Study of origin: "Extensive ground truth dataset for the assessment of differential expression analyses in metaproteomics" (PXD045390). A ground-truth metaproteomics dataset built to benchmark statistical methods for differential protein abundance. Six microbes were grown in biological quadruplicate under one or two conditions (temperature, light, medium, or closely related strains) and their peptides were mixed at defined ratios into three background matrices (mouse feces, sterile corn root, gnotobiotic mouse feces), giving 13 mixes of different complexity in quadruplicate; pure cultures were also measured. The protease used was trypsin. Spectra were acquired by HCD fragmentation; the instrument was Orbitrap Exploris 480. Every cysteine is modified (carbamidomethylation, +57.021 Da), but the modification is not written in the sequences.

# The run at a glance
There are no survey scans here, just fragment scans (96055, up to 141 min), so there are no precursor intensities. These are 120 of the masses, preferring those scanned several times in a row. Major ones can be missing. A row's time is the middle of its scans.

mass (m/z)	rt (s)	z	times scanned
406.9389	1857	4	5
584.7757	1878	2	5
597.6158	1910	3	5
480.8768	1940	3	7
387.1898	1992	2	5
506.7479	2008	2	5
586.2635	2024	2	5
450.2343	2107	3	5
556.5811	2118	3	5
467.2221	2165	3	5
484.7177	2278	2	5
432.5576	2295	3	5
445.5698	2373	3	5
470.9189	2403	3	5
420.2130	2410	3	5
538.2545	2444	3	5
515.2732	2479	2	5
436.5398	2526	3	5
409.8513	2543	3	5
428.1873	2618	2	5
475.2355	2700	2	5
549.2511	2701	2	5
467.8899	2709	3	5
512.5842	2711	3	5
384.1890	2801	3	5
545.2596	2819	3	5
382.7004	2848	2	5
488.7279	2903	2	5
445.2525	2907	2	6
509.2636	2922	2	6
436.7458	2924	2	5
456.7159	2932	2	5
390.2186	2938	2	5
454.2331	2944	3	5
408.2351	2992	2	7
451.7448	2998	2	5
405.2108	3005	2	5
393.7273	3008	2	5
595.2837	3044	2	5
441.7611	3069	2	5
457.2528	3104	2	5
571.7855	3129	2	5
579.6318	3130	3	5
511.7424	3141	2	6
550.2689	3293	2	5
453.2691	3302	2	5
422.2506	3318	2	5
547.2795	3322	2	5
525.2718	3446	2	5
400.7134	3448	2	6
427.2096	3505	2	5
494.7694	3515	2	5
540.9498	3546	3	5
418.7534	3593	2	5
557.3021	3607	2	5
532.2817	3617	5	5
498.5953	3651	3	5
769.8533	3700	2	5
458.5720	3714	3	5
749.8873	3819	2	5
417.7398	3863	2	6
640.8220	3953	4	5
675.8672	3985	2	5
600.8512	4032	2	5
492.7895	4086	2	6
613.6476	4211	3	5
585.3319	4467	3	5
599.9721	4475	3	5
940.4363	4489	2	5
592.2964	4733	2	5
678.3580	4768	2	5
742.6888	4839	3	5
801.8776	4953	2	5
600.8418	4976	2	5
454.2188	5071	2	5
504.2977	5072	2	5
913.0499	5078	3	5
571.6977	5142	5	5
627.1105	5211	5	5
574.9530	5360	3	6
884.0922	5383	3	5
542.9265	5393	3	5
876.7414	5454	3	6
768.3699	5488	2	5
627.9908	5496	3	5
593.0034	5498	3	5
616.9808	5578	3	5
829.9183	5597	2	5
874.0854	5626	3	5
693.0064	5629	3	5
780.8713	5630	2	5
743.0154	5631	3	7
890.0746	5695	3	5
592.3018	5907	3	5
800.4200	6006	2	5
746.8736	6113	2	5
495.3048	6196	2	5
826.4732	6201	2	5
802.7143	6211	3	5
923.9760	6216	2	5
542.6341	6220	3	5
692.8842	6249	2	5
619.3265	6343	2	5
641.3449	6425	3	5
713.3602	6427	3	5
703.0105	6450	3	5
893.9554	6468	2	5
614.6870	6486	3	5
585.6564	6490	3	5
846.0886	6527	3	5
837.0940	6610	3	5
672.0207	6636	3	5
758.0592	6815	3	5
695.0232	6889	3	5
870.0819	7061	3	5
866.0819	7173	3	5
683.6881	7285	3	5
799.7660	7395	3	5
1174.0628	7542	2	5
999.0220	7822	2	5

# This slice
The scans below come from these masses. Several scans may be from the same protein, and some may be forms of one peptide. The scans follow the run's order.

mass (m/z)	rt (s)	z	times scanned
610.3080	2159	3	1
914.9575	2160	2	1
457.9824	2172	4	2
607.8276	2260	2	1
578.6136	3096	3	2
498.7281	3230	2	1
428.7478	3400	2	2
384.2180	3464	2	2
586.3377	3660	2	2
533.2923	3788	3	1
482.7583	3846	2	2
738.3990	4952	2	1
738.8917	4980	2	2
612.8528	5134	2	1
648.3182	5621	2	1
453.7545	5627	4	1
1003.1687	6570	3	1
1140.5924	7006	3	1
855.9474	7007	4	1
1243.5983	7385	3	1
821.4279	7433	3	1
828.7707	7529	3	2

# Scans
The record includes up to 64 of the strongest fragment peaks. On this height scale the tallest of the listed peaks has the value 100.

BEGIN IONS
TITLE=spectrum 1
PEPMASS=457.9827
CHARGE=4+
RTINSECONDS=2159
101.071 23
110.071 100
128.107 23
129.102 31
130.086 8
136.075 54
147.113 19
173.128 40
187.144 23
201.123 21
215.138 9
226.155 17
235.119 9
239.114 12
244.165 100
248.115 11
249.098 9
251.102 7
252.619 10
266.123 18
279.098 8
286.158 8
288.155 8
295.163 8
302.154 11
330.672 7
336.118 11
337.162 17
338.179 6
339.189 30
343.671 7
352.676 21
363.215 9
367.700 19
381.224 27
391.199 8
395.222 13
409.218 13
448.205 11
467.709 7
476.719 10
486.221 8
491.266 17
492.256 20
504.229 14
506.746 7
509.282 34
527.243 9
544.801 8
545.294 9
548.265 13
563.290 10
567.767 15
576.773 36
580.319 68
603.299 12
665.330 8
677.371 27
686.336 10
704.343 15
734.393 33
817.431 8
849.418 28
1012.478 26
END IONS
Putative IDs:
1) VTHAGHTIYDGPAQHPK	0.99
Peak annotations: Q immonium at 101.071 | H immonium at 110.071 | y1-H2O at 129.102 | y1-NH3 at 130.086 | Y immonium at 136.075 | y1 at 147.113 | a2 at 173.128 | internal-TI-CO at 187.144 | b2 at 201.123 | internal-TI at 215.138 | y2-H2O at 226.155 | internal-HP at 235.119 | internal-TH at 239.114 | y2 at 244.165 | internal-YD-CO at 251.102 | internal-QH at 266.123 | internal-YD at 279.098 | b6^2 at 302.154 | internal-YDG at 336.118 | internal-AQH at 337.162 | b3 at 338.179 | y6^2 at 339.189 | b7-H2O^2 at 343.671 | b7^2 at 352.676 | y3-H2O at 363.215 | y7^2 at 367.700 | y3 at 381.224 | b4 at 409.218 | y4-NH3 at 492.256 | y9^2 at 506.746 | y4 at 509.282 | b10^2 at 548.265 | y10^2 at 563.290 | b11-H2O^2 at 567.767 | b11^2 at 576.773 | y5 at 580.319 | b6 at 603.299 | y6 at 677.371 | b7-H2O at 686.336 | b7 at 704.343 | y7 at 734.393 | b8 at 817.431 | y8 at 849.418 | y9 at 1012.478

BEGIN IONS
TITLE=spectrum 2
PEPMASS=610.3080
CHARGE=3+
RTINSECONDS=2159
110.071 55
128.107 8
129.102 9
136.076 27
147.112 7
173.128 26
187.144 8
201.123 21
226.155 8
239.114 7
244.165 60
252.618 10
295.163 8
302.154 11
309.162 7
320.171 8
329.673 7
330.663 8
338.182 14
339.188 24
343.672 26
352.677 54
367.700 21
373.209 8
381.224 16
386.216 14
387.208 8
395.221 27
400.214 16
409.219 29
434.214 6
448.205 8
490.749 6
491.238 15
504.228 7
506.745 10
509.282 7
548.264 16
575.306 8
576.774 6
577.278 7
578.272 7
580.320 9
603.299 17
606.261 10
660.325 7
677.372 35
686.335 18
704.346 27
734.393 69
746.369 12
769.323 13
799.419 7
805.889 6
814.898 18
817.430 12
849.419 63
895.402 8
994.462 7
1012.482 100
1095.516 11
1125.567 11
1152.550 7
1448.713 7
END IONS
Same neutral mass as scan 1, at another charge and at about the same time. Shared peaks include scan 1's y5, y6, y6^2, y7, y7^2, y8, y9 and y9^2.
Putative IDs:
1) VTHAGHTIYDGPAQHPK	0.99
Peak annotations: H immonium at 110.071 | y1-H2O at 129.102 | Y immonium at 136.076 | y1 at 147.112 | a2 at 173.128 | b2 at 201.123 | y2-H2O at 226.155 | internal-TH at 239.114 | y2 at 244.165 | b6^2 at 302.154 | b3-H2O at 320.171 | b3 at 338.182 | y6^2 at 339.188 | b7-H2O^2 at 343.672 | b7^2 at 352.677 | y7^2 at 367.700 | y3 at 381.224 | b8-H2O^2 at 400.214 | b4 at 409.219 | internal-PAQH at 434.214 | b9^2 at 490.749 | y9^2 at 506.745 | y4 at 509.282 | b10^2 at 548.264 | a6 at 575.306 | b11^2 at 576.774 | b11^2 iso1 at 577.278 | y5 at 580.320 | b6 at 603.299 | y6 at 677.372 | b7-H2O at 686.335 | b7 at 704.346 | y7 at 734.393 | y14^2 at 746.369 | b8-H2O at 799.419 | y15-H2O^2 at 805.889 | y15^2 at 814.898 | b8 at 817.430 | y8 at 849.419 | y9 at 1012.482 | b10 at 1095.516 | y10 at 1125.567 | b11 at 1152.550

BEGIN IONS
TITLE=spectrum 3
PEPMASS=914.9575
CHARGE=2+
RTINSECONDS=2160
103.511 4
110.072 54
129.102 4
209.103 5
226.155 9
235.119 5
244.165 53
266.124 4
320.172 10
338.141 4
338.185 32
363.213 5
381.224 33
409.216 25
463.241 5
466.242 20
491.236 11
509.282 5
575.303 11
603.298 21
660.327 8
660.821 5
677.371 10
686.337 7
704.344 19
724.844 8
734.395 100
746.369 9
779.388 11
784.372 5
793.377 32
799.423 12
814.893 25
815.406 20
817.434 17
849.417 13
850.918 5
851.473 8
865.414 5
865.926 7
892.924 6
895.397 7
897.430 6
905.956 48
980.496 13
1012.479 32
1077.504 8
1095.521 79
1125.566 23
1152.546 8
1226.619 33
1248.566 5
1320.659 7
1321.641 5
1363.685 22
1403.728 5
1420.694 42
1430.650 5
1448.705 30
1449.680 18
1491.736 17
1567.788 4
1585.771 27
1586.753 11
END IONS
Same neutral mass as scan 1, at another charge and at about the same time. Shared peaks include scan 1's b8, y2, y3, y4, y6, y7, y8 and y9.
Putative IDs:
1) VTHAGHTIYDGPAQHPK	0.99
Peak annotations: H immonium at 110.072 | y1-H2O at 129.102 | internal-HA at 209.103 | y2-H2O at 226.155 | internal-HP at 235.119 | y2 at 244.165 | internal-QH at 266.124 | b3-H2O at 320.172 | b3 at 338.185 | y3-H2O at 363.213 | y3 at 381.224 | b4 at 409.216 | b5 at 466.242 | y4 at 509.282 | a6 at 575.303 | b6 at 603.298 | b13^2 at 660.821 | y6 at 677.371 | b7-H2O at 686.337 | b7 at 704.344 | b14^2 at 724.844 | y7 at 734.395 | y14^2 at 746.369 | b15-H2O^2 at 784.372 | b15^2 at 793.377 | b8-H2O at 799.423 | y15^2 at 814.893 | b8 at 817.434 | y8 at 849.417 | y16^2 at 865.414 | prec-H2O^2 at 905.956 | b9 at 980.496 | y9 at 1012.479 | b10-H2O at 1077.504 | b10 at 1095.521 | y10 at 1125.566 | b11 at 1152.546 | y11 at 1226.619 | y12 at 1363.685 | y13 at 1420.694 | b14 at 1448.705 | y14 at 1491.736 | b15 at 1585.771

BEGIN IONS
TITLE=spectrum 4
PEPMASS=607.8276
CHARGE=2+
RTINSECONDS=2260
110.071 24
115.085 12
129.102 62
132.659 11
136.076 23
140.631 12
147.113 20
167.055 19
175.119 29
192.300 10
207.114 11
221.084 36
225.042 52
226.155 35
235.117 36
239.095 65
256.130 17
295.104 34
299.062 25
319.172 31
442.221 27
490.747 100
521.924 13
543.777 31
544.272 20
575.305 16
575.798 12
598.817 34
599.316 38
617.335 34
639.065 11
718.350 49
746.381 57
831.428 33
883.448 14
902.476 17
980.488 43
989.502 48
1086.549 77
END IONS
Putative IDs:
1) KPSALGQVDSGR	0.99
Peak annotations: y1 at 175.119 | b2 at 226.155 | internal-PSA at 256.130 | y3 at 319.172 | y11^2 at 543.777 | prec-H2O^2 at 598.817 | prec-NH3^2 at 599.316 | y7 at 718.350 | y8 at 831.428 | y9 at 902.476 | y10 at 989.502 | y11 at 1086.549

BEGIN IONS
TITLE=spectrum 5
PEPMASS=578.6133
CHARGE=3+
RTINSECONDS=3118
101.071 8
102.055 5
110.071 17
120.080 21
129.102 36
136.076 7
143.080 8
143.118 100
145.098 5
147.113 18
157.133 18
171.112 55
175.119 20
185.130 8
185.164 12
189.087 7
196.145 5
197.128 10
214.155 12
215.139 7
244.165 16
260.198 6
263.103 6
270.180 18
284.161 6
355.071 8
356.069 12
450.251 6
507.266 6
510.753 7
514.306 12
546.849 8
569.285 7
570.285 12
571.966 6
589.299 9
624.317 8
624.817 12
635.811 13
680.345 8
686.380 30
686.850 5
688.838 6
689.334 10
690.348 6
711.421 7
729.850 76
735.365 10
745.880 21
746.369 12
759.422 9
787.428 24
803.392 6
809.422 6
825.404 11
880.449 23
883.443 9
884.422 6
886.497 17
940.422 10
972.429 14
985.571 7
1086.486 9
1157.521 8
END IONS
Putative IDs: not identified

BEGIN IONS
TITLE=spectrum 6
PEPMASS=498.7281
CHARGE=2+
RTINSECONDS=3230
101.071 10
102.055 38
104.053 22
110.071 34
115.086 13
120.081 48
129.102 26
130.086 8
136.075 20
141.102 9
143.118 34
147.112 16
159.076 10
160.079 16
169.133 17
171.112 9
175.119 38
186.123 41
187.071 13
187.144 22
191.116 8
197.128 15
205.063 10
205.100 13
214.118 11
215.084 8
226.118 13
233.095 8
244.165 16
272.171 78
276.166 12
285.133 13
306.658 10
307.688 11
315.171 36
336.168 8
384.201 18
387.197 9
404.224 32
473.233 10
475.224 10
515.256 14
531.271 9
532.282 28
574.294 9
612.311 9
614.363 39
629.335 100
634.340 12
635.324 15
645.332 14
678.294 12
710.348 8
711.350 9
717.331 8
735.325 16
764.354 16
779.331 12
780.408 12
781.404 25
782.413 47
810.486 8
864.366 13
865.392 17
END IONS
Putative IDs:
1) MTETFDPR	0.90
Peak annotations: E immonium at 102.055 | M immonium at 104.053 | F immonium at 120.081 | y1 at 175.119 | a2 at 205.100 | b2-H2O at 215.084 | b2 at 233.095 | y2 at 272.171 | y3 at 387.197 | y6 at 764.354

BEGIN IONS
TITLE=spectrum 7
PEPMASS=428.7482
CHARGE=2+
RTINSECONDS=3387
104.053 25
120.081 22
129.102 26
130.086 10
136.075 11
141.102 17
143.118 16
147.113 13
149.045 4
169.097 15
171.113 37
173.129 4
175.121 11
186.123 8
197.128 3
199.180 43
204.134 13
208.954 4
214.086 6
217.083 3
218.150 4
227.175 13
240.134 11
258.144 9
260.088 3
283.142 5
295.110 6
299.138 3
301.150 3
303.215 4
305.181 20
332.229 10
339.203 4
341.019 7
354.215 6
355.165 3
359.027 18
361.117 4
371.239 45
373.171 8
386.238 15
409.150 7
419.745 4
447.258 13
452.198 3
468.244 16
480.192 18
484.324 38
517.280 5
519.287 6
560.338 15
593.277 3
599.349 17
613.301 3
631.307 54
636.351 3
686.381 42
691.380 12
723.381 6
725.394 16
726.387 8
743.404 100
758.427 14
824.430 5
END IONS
Putative IDs:
1) LGSDLPVR	0.98
Peak annotations: a2 at 143.118 | b2 at 171.113 | y1 at 175.121 | internal-PV at 197.128 | b3-H2O at 240.134 | b3 at 258.144 | internal-GSD at 260.088 | y3-NH3 at 354.215 | b4-H2O at 355.165 | y3 at 371.239 | b4 at 373.171 | prec-H2O^2 at 419.745 | b5-H2O at 468.244 | y4 at 484.324 | y5 at 599.349 | y6 at 686.381 | y7-H2O at 725.394 | y7 at 743.404
Likely co-fragmented peptide: FM[Oxidation]NAIMLDGKK, 3+, precursor 428.55. Ions: y1 at 147.113 | b2 at 295.110 | y3 at 332.229 | y4 at 447.258 | b4 at 480.192 | y5 at 560.338 | b5 at 593.277 | y6 at 691.380

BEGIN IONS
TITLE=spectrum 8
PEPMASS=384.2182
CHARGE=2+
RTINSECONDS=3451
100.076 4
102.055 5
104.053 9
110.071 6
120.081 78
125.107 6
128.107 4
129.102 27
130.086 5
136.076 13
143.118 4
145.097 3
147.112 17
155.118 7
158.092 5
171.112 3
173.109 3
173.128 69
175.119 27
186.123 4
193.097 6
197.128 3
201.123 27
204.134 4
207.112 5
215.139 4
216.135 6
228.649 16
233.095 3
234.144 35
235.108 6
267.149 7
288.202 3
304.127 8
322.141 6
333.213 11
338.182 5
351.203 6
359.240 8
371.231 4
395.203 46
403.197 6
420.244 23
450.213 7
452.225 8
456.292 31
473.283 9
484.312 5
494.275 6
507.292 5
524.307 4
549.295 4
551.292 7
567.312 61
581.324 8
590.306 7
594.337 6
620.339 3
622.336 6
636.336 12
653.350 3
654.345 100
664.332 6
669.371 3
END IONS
Putative IDs:
1) LSFSVSK	0.99
Peak annotations: F immonium at 120.081 | y1-H2O at 129.102 | y1-NH3 at 130.086 | y1 at 147.112 | a2 at 173.128 | b2 at 201.123 | internal-SF-CO at 207.112 | y2-H2O at 216.135 | y2 at 234.144 | internal-SF at 235.108 | internal-SFS-H2O at 304.127 | internal-SFS at 322.141 | y3 at 333.213 | y4 at 420.244 | y5 at 567.312 | y6-H2O at 636.336 | y6 at 654.345

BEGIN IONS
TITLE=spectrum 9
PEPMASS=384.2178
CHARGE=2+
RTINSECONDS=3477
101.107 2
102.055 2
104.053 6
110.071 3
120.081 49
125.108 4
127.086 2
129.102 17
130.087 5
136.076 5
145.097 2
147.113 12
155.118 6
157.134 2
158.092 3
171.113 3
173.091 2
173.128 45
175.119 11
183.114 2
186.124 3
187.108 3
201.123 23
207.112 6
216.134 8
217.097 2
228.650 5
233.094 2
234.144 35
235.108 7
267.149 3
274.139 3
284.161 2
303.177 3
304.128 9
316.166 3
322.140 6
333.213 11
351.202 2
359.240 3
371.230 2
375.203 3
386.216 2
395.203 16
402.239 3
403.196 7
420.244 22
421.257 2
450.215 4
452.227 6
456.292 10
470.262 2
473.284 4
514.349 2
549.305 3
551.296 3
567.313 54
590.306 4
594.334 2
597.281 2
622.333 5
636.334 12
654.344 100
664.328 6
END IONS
Same precursor as scan 8 and at about the same time. Recurring here: that scan's b2, y1, y2, y3, y4, y5 and y6.
Putative IDs:
1) LSFSVSK	0.99
Peak annotations: K immonium at 101.107 | F immonium at 120.081 | y1-H2O at 129.102 | y1-NH3 at 130.087 | y1 at 147.113 | a2 at 173.128 | b2-H2O at 183.114 | internal-SV at 187.108 | b2 at 201.123 | internal-SF-CO at 207.112 | y2-H2O at 216.134 | internal-SF-H2O at 217.097 | y2 at 234.144 | internal-SF at 235.108 | internal-SVS at 274.139 | y5^2 at 284.161 | internal-SFS-H2O at 304.128 | internal-SFS at 322.140 | y3 at 333.213 | y4 at 420.244 | y5-H2O at 549.305 | y5 at 567.313 | y6-H2O at 636.334 | y6 at 654.344

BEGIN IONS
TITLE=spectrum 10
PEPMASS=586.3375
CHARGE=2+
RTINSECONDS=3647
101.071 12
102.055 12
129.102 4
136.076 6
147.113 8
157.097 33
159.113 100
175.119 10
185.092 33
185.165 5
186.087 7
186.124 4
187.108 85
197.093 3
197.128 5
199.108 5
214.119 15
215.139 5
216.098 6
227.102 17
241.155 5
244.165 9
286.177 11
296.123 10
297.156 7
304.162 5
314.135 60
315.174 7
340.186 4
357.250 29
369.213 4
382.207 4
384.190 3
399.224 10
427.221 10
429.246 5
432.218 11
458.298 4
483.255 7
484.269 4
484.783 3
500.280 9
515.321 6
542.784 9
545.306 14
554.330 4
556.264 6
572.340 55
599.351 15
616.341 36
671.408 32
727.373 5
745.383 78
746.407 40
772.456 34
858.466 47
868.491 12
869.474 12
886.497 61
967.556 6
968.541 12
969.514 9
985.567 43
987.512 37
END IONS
Putative IDs:
1) SVVNTVGGTPLK	0.99
Peak annotations: y1-H2O at 129.102 | y1 at 147.113 | internal-VG at 157.097 | a2 at 159.113 | internal-VN-CO at 186.124 | b2 at 187.108 | internal-TP at 199.108 | internal-VN at 214.119 | internal-NT at 216.098 | b3 at 286.177 | y3 at 357.250 | internal-GTPL at 369.213 | b4-H2O at 382.207 | y4 at 458.298 | b5-H2O at 483.255 | y5 at 515.321 | y6-H2O at 554.330 | y6 at 572.340 | y7 at 671.408 | y8 at 772.456 | y9-H2O at 868.491 | y9-NH3 at 869.474 | y9 at 886.497 | y10-H2O at 967.556 | y10-NH3 at 968.541 | y10 at 985.567
Likely co-fragmented peptide: SPEIEALQER, 2+, precursor 586.30. Ions: y1 at 175.119 | b2 at 185.092 | y2 at 304.162 | b3 at 314.135 | b4 at 427.221 | y3 at 432.218 | y4 at 545.306 | b5 at 556.264 | y5 at 616.341 | y6 at 745.383 | y7 at 858.466 | y8 at 987.512

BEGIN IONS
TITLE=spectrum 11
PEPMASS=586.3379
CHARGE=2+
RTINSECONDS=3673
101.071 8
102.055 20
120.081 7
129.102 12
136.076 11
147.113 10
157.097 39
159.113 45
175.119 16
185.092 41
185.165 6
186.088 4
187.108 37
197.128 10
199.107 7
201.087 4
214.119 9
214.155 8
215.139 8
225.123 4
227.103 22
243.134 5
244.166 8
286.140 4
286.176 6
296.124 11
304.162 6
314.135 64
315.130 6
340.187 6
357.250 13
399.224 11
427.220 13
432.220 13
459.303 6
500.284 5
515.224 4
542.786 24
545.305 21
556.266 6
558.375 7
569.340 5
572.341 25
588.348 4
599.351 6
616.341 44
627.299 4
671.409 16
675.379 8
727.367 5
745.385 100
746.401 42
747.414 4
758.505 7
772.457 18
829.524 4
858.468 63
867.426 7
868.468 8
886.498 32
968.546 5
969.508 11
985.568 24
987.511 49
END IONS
The same precursor as scan 10 and at about the same time. Recurring here: scan 10's b3, y1, y3, y6, y7, y8, y9 and y10.
Putative IDs:
1) SVVNTVGGTPLK	0.99
Peak annotations: y1-H2O at 129.102 | y1 at 147.113 | a2 at 159.113 | b2 at 187.108 | internal-VGG at 214.119 | b3 at 286.176 | y3 at 357.250 | y6 at 572.341 | y7 at 671.409 | y8 at 772.457 | y9 at 886.498 | y10-NH3 at 968.546 | y10 at 985.568
Likely co-fragmented peptide: SPEIEALQER, 2+, precursor 586.30. Ions: y1 at 175.119 | b2 at 185.092 | y2 at 304.162 | b3 at 314.135 | b4 at 427.220 | y3 at 432.220 | y4 at 545.305 | b5 at 556.266 | y5 at 616.341 | b6 at 627.299 | y6 at 745.385 | y7 at 858.468 | y8 at 987.511

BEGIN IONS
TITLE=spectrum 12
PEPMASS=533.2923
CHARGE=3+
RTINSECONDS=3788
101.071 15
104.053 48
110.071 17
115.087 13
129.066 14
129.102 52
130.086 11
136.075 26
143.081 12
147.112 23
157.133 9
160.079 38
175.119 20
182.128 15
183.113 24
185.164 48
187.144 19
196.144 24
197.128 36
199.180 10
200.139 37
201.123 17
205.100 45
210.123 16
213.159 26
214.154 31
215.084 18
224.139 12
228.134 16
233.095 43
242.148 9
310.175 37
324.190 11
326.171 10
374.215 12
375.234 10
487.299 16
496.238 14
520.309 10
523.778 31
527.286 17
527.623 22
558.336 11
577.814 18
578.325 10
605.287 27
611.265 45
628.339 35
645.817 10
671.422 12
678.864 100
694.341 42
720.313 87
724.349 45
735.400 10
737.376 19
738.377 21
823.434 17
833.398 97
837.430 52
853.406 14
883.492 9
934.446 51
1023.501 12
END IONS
Putative IDs:
1) QITTDRPDLALQAR	0.99
Peak annotations: a1 at 101.071 | y1 at 175.119 | a2 at 214.154 | b2-H2O at 224.139 | b2 at 242.148 | b3-NH3 at 326.171 | y3 at 374.215 | y4 at 487.299 | y9^2 at 520.309 | prec-H2O^3 at 527.286 | prec-NH3^3 at 527.623 | y5 at 558.336 | y10^2 at 577.814 | y11^2 at 628.339 | y6 at 671.422 | y12^2 at 678.864 | y13^2 at 735.400 | y8 at 883.492 | b9-NH3 at 1023.501
Likely co-fragmented peptide: MTIDDDLSR, 2+, precursor 533.25. Ions: b2 at 233.095 | y3 at 375.234 | y5 at 605.287 | y6 at 720.313 | y7 at 833.398 | y8 at 934.446

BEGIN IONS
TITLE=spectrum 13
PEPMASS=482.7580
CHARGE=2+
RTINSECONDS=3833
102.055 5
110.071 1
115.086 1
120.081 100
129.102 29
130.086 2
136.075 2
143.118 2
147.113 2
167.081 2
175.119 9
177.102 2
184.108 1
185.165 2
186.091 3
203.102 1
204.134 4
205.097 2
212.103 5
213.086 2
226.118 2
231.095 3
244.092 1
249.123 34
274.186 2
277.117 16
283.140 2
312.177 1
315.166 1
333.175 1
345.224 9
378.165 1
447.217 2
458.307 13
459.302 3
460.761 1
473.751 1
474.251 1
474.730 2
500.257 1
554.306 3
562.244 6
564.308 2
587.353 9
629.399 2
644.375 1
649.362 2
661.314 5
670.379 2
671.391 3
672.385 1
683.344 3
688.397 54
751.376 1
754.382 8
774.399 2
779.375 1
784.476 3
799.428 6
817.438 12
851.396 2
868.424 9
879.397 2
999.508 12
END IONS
Putative IDs:
1) FETEIAVR	0.99
Peak annotations: E immonium at 102.055 | F immonium at 120.081 | y1 at 175.119 | internal-ET-CO at 203.102 | internal-ET-H2O at 213.086 | internal-ET at 231.095 | a2 at 249.123 | y2 at 274.186 | b2 at 277.117 | y3 at 345.224 | b3 at 378.165 | y4 at 458.307 | prec-H2O^2 at 473.751 | prec-H2O^2 iso1 at 474.251 | y5 at 587.353 | y6 at 688.397 | y7-H2O at 799.428 | y7 at 817.438

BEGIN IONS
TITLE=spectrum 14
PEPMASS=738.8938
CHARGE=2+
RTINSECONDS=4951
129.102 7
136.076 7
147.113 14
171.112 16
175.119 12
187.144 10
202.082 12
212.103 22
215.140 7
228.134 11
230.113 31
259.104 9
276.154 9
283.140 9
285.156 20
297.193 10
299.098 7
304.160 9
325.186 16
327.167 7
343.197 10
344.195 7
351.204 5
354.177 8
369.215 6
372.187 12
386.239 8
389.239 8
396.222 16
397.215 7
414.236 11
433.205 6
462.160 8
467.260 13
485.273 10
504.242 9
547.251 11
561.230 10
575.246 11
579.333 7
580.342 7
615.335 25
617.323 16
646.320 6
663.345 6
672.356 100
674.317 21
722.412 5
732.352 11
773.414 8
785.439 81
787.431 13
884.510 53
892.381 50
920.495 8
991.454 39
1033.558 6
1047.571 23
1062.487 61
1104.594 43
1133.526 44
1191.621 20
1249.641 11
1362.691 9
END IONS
Putative IDs:
1) LGNSGYVLGPELEK with an M+1 precursor	0.99
Peak annotations: y1-H2O at 129.102 | Y immonium at 136.076 | y1 at 147.113 | b2 at 171.112 | internal-NS at 202.082 | internal-GNS at 259.104 | y2 at 276.154 | b3 at 285.156 | a4 at 344.195 | b4-H2O at 354.177 | b4 at 372.187 | y3 at 389.239 | b6-NH3 at 575.246 | y5 at 615.335 | y6 at 672.356 | b7-NH3 at 674.317 | y7 at 785.439 | y8 at 884.510 | y9 at 1047.571 | y10 at 1104.594 | y11 at 1191.621 | y13 at 1362.691

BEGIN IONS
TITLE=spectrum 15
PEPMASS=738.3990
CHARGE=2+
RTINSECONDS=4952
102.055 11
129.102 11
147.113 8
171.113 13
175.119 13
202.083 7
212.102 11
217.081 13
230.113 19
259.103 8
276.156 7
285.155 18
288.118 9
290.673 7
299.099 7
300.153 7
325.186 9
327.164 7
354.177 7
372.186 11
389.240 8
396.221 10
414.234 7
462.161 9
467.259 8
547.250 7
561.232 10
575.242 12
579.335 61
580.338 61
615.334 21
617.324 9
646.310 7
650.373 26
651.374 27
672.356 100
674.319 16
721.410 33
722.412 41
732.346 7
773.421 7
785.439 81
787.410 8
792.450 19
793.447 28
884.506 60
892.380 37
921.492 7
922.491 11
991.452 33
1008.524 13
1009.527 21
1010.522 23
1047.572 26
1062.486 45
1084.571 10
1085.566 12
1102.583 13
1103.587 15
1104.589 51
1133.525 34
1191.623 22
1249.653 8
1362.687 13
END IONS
Putative IDs:
1) LGNSGYVLGPELEK	0.90
Peak annotations: E immonium at 102.055 | y1-H2O at 129.102 | y1 at 147.113 | b2 at 171.113 | internal-GNS at 259.103 | y2 at 276.156 | b3 at 285.155 | b4-H2O at 354.177 | b4 at 372.186 | y3 at 389.240 | b6-NH3 at 575.242 | y5 at 615.334 | y6 at 672.356 | b7-NH3 at 674.319 | y7 at 785.439 | y8 at 884.506 | y9 at 1047.572 | y10 at 1104.589 | y11 at 1191.623 | y13 at 1362.687
Likely co-fragmented peptide: GATLAAVCDIAEER, 2+, precursor 738.36. Ions: y1 at 175.119 | b3 at 230.113 | b5 at 414.234 | y5 at 617.324 | y6 at 732.346 | y7 at 892.380 | y8 at 991.452 | y9 at 1062.486 | y10 at 1133.525

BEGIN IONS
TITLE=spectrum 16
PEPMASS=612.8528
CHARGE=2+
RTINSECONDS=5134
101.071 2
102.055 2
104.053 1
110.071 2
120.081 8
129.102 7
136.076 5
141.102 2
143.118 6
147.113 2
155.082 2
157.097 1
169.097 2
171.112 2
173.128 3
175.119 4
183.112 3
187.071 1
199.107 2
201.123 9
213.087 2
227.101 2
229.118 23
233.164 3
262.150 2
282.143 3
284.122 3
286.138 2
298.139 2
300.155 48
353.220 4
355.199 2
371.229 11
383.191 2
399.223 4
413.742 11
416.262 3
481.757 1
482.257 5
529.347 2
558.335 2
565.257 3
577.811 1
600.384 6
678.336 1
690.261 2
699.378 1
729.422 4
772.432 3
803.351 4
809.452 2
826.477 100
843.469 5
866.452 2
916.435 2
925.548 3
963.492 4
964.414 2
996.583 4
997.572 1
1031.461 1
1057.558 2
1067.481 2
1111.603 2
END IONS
Putative IDs:
1) LDAVPEAIAVAR	0.99
Peak annotations: E immonium at 102.055 | internal-AV-CO at 143.118 | internal-AV at 171.112 | y1 at 175.119 | internal-DA at 187.071 | internal-PE-CO at 199.107 | a2 at 201.123 | internal-PE at 227.101 | b2 at 229.118 | b3-H2O at 282.143 | internal-DAV at 286.138 | internal-PEA at 298.139 | b3 at 300.155 | a4 at 371.229 | internal-DAVP at 383.191 | b4 at 399.223 | y8^2 at 413.742 | y4 at 416.262 | internal-PEAIA at 482.257 | y5 at 529.347 | y6 at 600.384 | b7-H2O at 678.336 | y7 at 729.422 | y8 at 826.477 | y9 at 925.548 | y10 at 996.583 | y11 at 1111.603

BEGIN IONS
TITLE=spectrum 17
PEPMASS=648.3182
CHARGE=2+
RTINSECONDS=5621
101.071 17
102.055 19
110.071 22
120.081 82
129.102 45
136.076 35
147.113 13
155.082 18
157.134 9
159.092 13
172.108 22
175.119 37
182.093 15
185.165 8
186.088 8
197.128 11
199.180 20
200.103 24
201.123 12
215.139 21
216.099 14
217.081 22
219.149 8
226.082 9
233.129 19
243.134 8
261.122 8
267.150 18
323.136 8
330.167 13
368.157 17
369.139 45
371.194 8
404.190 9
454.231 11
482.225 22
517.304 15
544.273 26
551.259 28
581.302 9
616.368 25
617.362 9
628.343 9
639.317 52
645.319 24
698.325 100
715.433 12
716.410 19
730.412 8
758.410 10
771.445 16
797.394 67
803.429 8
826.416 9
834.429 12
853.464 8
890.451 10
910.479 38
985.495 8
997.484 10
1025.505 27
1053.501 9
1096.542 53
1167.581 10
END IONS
Putative IDs:
1) QAADLVFFNDR	0.90
Peak annotations: a1 at 101.071 | F immonium at 120.081 | a2 at 172.108 | y1 at 175.119 | b2-H2O at 182.093 | b2 at 200.103 | b4-H2O at 368.157 | b4-NH3 at 369.139 | internal-AADL at 371.194 | y3 at 404.190 | b5-NH3 at 482.225 | y4 at 551.259 | prec-H2O^2 at 639.317 | y5 at 698.325 | y6 at 797.394 | y7 at 910.479 | y8 at 1025.505 | y9 at 1096.542 | y10 at 1167.581

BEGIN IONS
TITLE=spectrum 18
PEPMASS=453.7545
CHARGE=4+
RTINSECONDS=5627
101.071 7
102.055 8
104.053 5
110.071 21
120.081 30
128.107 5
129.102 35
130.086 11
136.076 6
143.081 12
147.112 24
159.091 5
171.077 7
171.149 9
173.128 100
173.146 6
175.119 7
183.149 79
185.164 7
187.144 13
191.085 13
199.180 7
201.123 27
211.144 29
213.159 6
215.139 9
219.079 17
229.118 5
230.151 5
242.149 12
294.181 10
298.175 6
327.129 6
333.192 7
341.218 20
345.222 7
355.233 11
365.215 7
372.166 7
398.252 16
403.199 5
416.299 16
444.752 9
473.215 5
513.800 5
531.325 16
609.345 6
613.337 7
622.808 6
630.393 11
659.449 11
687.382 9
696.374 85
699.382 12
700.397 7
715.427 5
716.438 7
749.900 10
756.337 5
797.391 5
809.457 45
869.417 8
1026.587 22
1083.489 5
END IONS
Putative IDs:
1) SILTSFHPDALVDIRK	0.98
Peak annotations: H immonium at 110.071 | F immonium at 120.081 | y1-H2O at 129.102 | y1-NH3 at 130.086 | y1 at 147.112 | a2 at 173.128 | b2 at 201.123 | internal-SFH at 372.166 | y3 at 416.299 | internal-TSFH at 473.215 | y9^2 at 513.800 | y4 at 531.325 | y5 at 630.393 | y12^2 at 699.382 | y13^2 at 749.900 | y9 at 1026.587

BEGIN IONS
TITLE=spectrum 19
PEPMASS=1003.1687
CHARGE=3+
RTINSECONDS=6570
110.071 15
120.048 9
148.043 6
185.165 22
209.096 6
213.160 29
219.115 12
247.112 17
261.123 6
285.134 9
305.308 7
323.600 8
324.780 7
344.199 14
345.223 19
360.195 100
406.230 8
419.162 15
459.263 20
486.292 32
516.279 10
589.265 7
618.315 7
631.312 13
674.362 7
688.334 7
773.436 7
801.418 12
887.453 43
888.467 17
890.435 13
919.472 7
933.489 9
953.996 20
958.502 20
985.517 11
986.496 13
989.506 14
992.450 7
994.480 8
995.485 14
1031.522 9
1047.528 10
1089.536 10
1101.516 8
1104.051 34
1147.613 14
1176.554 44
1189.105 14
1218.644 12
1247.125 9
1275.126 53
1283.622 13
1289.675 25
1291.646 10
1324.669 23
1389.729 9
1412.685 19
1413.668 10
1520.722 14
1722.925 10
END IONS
Putative IDs:
1) VLM[Oxidation]VGDGINDAPALAAAHVSMAPATASDIGR	0.99
Peak annotations: H immonium at 110.071 | a2 at 185.165 | b2 at 213.160 | internal-M[Oxidation]V-CO at 219.115 | internal-M[Oxidation]V at 247.112 | y3 at 345.223 | b3 at 360.195 | internal-M[Oxidation]VGD at 419.162 | b4 at 459.263 | b5 at 516.279 | y6 at 618.315 | b6 at 631.312 | b7 at 688.334 | b8 at 801.418 | y9 at 887.453 | y20^2 at 953.996 | y10 at 958.502 | y21^2 at 989.506 | y11 at 1089.536 | b11 at 1101.516 | y23^2 at 1104.051 | y12 at 1176.554 | y25^2 at 1189.105 | y27^2 at 1275.126 | y28^2 at 1324.669 | b15-CH4SO at 1389.729 | y14 at 1412.685

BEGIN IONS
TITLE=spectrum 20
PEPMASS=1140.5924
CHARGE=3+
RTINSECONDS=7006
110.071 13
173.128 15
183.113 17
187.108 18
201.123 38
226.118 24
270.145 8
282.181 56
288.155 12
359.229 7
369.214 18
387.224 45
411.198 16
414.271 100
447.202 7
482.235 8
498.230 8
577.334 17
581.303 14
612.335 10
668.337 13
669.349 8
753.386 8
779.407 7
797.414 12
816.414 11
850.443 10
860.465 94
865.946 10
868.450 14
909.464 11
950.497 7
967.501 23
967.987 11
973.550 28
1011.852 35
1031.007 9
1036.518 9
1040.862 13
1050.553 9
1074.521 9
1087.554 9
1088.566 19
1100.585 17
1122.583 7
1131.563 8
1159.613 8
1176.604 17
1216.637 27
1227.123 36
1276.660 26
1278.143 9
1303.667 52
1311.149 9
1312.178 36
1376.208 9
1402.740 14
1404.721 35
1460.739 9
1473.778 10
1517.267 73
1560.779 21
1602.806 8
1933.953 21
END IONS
Putative IDs:
1) VTVSPQGQAVTAPLHPYAEAVSGADIPWYPGLK	0.99
Peak annotations: H immonium at 110.071 | a2 at 173.128 | b2-H2O at 183.113 | internal-VS at 187.108 | b2 at 201.123 | internal-PQ at 226.118 | internal-TAP at 270.145 | b3-H2O at 282.181 | internal-TVS at 288.155 | a4 at 359.229 | b4-H2O at 369.214 | b4 at 387.224 | internal-PQGQ at 411.198 | y4 at 414.271 | internal-PWY at 447.202 | internal-PQGQA at 482.235 | y5 at 577.334 | internal-PQGQAV at 581.303 | b6 at 612.335 | b7 at 669.349 | b8-H2O at 779.407 | b8 at 797.414 | b9-H2O at 850.443 | y7 at 860.465 | b9 at 868.450 | b10-NH3 at 950.497 | y8 at 973.550 | y30^3 at 1040.862 | b11-H2O at 1050.553 | y9 at 1088.566 | b12-NH3 at 1122.583 | y10 at 1159.613 | y22^2 at 1176.604 | y11 at 1216.637 | y23^2 at 1227.123 | y24^2 at 1276.660 | y12 at 1303.667 | y25^2 at 1312.178 | y26^2 at 1376.208 | y13 at 1402.740 | y27^2 at 1404.721 | y14 at 1473.778 | y29^2 at 1517.267 | y30^2 at 1560.779 | y15 at 1602.806 | y18 at 1933.953

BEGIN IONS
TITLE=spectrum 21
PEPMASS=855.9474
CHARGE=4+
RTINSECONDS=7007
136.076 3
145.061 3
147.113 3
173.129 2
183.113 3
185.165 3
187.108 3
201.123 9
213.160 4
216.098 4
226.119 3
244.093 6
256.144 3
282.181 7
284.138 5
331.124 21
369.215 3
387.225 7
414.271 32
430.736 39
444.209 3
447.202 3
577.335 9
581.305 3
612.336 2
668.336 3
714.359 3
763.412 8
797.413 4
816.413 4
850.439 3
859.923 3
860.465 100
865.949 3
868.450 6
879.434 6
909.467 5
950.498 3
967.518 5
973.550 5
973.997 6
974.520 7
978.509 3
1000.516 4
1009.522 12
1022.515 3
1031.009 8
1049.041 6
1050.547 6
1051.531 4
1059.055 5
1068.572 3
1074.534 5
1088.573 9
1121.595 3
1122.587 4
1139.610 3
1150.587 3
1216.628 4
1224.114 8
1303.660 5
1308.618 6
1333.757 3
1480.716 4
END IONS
Putative IDs:
1) VTVSPQGQAVTAPLHPYAEAVSGADIPWYPGLK with an M+1 precursor	0.99
Peak annotations: Y immonium at 136.076 | internal-SG at 145.061 | y1 at 147.113 | a2 at 173.129 | b2-H2O at 183.113 | internal-VS at 187.108 | b2 at 201.123 | internal-SGA at 216.098 | internal-PQ at 226.119 | internal-GAD at 244.093 | internal-PW-CO at 256.144 | b3-H2O at 282.181 | internal-PW at 284.138 | internal-SGAD at 331.124 | b4-H2O at 369.215 | b4 at 387.225 | y4 at 414.271 | y7^2 at 430.736 | internal-PWY at 447.202 | y5 at 577.335 | internal-PQGQAV at 581.305 | b6 at 612.336 | internal-PWYPGL at 714.359 | y6 at 763.412 | b8 at 797.413 | b9-H2O at 850.439 | y7 at 860.465 | b9 at 868.450 | b10-NH3 at 950.498 | b10 at 967.518 | y8 at 973.550 | b19^2 at 973.997 | b20-H2O^2 at 1000.516 | b20^2 at 1009.522 | b11-H2O at 1050.547 | b11-NH3 at 1051.531 | b21^2 at 1059.055 | b11 at 1068.572 | y9 at 1088.573 | b12-H2O at 1121.595 | b12-NH3 at 1122.587 | b12 at 1139.610 | y11 at 1216.628 | b25^2 at 1224.114 | y12 at 1303.660

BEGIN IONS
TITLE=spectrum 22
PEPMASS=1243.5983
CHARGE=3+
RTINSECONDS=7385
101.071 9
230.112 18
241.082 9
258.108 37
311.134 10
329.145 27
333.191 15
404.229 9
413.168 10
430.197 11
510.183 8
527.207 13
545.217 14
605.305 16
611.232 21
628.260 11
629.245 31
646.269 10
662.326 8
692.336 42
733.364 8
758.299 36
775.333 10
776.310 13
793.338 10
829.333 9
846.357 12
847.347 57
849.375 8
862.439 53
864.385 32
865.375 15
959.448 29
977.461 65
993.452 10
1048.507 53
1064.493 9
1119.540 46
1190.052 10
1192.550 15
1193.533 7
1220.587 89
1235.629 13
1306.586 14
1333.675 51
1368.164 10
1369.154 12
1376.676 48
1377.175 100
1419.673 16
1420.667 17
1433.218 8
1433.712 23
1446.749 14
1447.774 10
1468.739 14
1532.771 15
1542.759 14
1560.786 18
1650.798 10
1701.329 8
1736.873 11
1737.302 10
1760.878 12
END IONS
Putative IDs:
1) QEATDTFALPADLHQAMEAQNLLTAADGISSNAWK	0.99
Peak annotations: a1 at 101.071 | a2 at 230.112 | b2-NH3 at 241.082 | b2 at 258.108 | b3-H2O at 311.134 | b3 at 329.145 | y2 at 333.191 | y3 at 404.229 | b4-NH3 at 413.168 | b4 at 430.197 | b5-H2O at 527.207 | b5 at 545.217 | y5 at 605.305 | b6-H2O at 628.260 | b6-NH3 at 629.245 | b6 at 646.269 | internal-PADLHQ at 662.326 | y6 at 692.336 | b7-H2O at 775.333 | b7-NH3 at 776.310 | b7 at 793.338 | b8-H2O at 846.357 | b8-NH3 at 847.347 | y8 at 862.439 | b8 at 864.385 | b9-H2O at 959.448 | b9 at 977.461 | y10 at 1048.507 | y11 at 1119.540 | b22-NH3^2 at 1190.052 | y12 at 1220.587 | y13 at 1333.675 | b26-NH3^2 at 1368.164 | b26^2 at 1376.676 | b26^2 iso1 at 1377.175 | y27^2 at 1433.218 | y27^2 iso1 at 1433.712 | y14 at 1446.749 | y28^2 at 1468.739 | y15 at 1560.786

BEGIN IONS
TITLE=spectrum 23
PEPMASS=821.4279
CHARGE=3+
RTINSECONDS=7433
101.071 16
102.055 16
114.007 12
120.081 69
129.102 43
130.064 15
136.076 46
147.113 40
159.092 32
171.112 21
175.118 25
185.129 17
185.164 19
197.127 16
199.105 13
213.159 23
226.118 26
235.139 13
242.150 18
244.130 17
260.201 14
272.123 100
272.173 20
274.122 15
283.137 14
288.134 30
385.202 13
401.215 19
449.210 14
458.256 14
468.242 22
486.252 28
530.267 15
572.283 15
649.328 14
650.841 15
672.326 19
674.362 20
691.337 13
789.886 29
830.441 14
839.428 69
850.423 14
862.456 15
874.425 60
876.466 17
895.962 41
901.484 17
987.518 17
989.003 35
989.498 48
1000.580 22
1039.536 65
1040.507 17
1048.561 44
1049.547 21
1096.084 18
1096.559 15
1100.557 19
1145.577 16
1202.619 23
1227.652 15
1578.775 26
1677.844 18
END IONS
Putative IDs:
1) GDVLTWLVDYANDGLRPETSLK	0.99
Peak annotations: E immonium at 102.055 | y1-H2O at 129.102 | Y immonium at 136.076 | y1 at 147.113 | W immonium at 159.092 | internal-GL at 171.112 | internal-VL-CO at 185.164 | internal-VL at 213.159 | a3 at 244.130 | y2 at 260.201 | b3 at 272.123 | internal-TW at 288.134 | b4 at 385.202 | internal-LTW at 401.215 | b5-H2O at 468.242 | b5 at 486.252 | y12^2 at 650.841 | b6 at 672.326 | y6 at 674.362 | y14^2 at 789.886 | y15^2 at 839.428 | y16^2 at 895.962 | y17^2 at 989.003 | y17^2 iso1 at 989.498 | y9 at 1000.580 | y18^2 at 1039.536 | y19^2 at 1096.084 | y14 at 1578.775 | y15 at 1677.844

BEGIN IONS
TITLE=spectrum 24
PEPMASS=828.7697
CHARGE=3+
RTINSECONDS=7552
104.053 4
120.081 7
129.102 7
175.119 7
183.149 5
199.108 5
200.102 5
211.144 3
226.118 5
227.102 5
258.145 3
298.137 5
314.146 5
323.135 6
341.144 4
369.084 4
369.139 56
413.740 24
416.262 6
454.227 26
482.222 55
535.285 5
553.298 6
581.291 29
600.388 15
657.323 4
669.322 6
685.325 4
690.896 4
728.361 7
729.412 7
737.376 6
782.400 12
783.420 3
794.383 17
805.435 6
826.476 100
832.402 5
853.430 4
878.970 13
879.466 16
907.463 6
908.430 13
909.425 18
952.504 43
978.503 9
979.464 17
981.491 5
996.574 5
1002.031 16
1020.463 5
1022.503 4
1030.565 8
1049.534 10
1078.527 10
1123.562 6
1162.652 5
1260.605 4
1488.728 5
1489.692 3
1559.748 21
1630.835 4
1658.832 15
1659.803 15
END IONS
Compared with scan 16, this peptide measures about 1259.60 Da heavier. The peaks in common include scan 16's y1, y4, y6, y7, y8, y8^2 and y10. Shifted by that mass: that scan's b2 to 1488.728 (b13 here), b3 to 1559.748 (b14 here), b4 to 1658.832 (b15 here).
Putative IDs:
1) [Gln->pyro-Glu]-QAADLVFFNDRLDAVPEAIAVAR	0.99
Peak annotations: F immonium at 120.081 | y1 at 175.119 | internal-PE-CO at 199.108 | a3 at 226.118 | internal-PE at 227.102 | internal-PEA at 298.137 | b4 at 369.139 | y8^2 at 413.740 | y4 at 416.262 | a5 at 454.227 | b5 at 482.222 | a6 at 553.298 | b6 at 581.291 | y6 at 600.388 | y13^2 at 690.896 | b7 at 728.361 | y7 at 729.412 | y15^2 at 805.435 | y8 at 826.476 | y16^2 at 878.970 | y16^2 iso1 at 879.466 | y17^2 at 952.504 | y10 at 996.574 | y18^2 at 1002.031 | b11 at 1260.605 | b13 at 1488.728 | b14 at 1559.748 | b15 at 1658.832
Likely co-fragmented peptide: AGDPQSLIAQSEQLAALGFEWQK, 3+, precursor 829.76. Ions: b4 at 341.144 | b7 at 669.322 | b8 at 782.400 | y6 at 794.383 | y7 at 907.463 | y8 at 978.503 | y9 at 1049.534

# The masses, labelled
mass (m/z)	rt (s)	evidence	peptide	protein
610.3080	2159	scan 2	VTHAGHTIYDGPAQHPK	Fumarylacetoacetase-like C-terminal domain-containing protein (Q1M5X9)
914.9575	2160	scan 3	VTHAGHTIYDGPAQHPK	Fumarylacetoacetase-like C-terminal domain-containing protein (Q1M5X9)
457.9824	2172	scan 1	VTHAGHTIYDGPAQHPK	Fumarylacetoacetase-like C-terminal domain-containing protein (Q1M5X9)
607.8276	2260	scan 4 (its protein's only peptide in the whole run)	KPSALGQVDSGR	DUF3300 domain-containing protein (Q1MFC1) (rests on one peptide)
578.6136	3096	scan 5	no label	-
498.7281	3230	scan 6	MTETFDPR	Fumarylacetoacetase-like C-terminal domain-containing protein (Q1M5X9)
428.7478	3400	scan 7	LGSDLPVR	Fumarylacetoacetase-like C-terminal domain-containing protein (Q1M5X9)
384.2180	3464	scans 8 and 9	LSFSVSK	Fumarylacetoacetase-like C-terminal domain-containing protein (Q1M5X9)
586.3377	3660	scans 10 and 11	SVVNTVGGTPLK	Fumarylacetoacetase-like C-terminal domain-containing protein (Q1M5X9)
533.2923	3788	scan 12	QITTDRPDLALQAR	Glycerophosphoryl diester phosphodiesterase (Q1M8S8)
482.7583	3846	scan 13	FETEIAVR	Fumarylacetoacetase-like C-terminal domain-containing protein (Q1M5X9)
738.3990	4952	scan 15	LGNSGYVLGPELEK	Fumarylacetoacetase-like C-terminal domain-containing protein (Q1M5X9)
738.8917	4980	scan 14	LGNSGYVLGPELEK with an M+1 precursor	Fumarylacetoacetase-like C-terminal domain-containing protein (Q1M5X9)
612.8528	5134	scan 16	LDAVPEAIAVAR	fixI1
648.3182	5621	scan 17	QAADLVFFNDR	fixI1
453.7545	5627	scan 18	SILTSFHPDALVDIRK	Glycerophosphoryl diester phosphodiesterase (Q1M8S8)
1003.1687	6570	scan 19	VLM[Oxidation]VGDGINDAPALAAAHVSMAPATASDIGR	fixI1
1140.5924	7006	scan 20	VTVSPQGQAVTAPLHPYAEAVSGADIPWYPGLK	Fumarylacetoacetase-like C-terminal domain-containing protein (Q1M5X9)
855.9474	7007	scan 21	VTVSPQGQAVTAPLHPYAEAVSGADIPWYPGLK with an M+1 precursor	Fumarylacetoacetase-like C-terminal domain-containing protein (Q1M5X9)
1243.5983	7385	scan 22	QEATDTFALPADLHQAMEAQNLLTAADGISSNAWK	Fumarylacetoacetase-like C-terminal domain-containing protein (Q1M5X9)
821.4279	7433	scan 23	GDVLTWLVDYANDGLRPETSLK	Fumarylacetoacetase-like C-terminal domain-containing protein (Q1M5X9)
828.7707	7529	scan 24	[Gln->pyro-Glu]-QAADLVFFNDRLDAVPEAIAVAR	fixI1

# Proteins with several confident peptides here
- Scans 1, 2, 3, 6, 7, 8, 9, 10, 11, 13, 14, 15, 20, 21, 22 and 23: 10 peptides of Fumarylacetoacetase-like C-terminal domain-containing protein (pRL110407, Q1M5X9, Rhizobium johnstonii). These scans cover residues 1-8, 23-106, 150-214 and 245-251 of its 252 residues.
- Scans 12 and 18: 2 peptides of Glycerophosphoryl diester phosphodiesterase (pRL90114, Q1M8S8, Rhizobium johnstonii). These scans cover residues 134-149 and 228-241 of its 242 residues.
- Scans 16, 17, 19 and 24: 4 peptides of Transmembrane nitrogen fixation cation transport protein FixI (fixI1, Q1M7U4, Rhizobium johnstonii). These scans cover residues 632-685 of its 761 residues.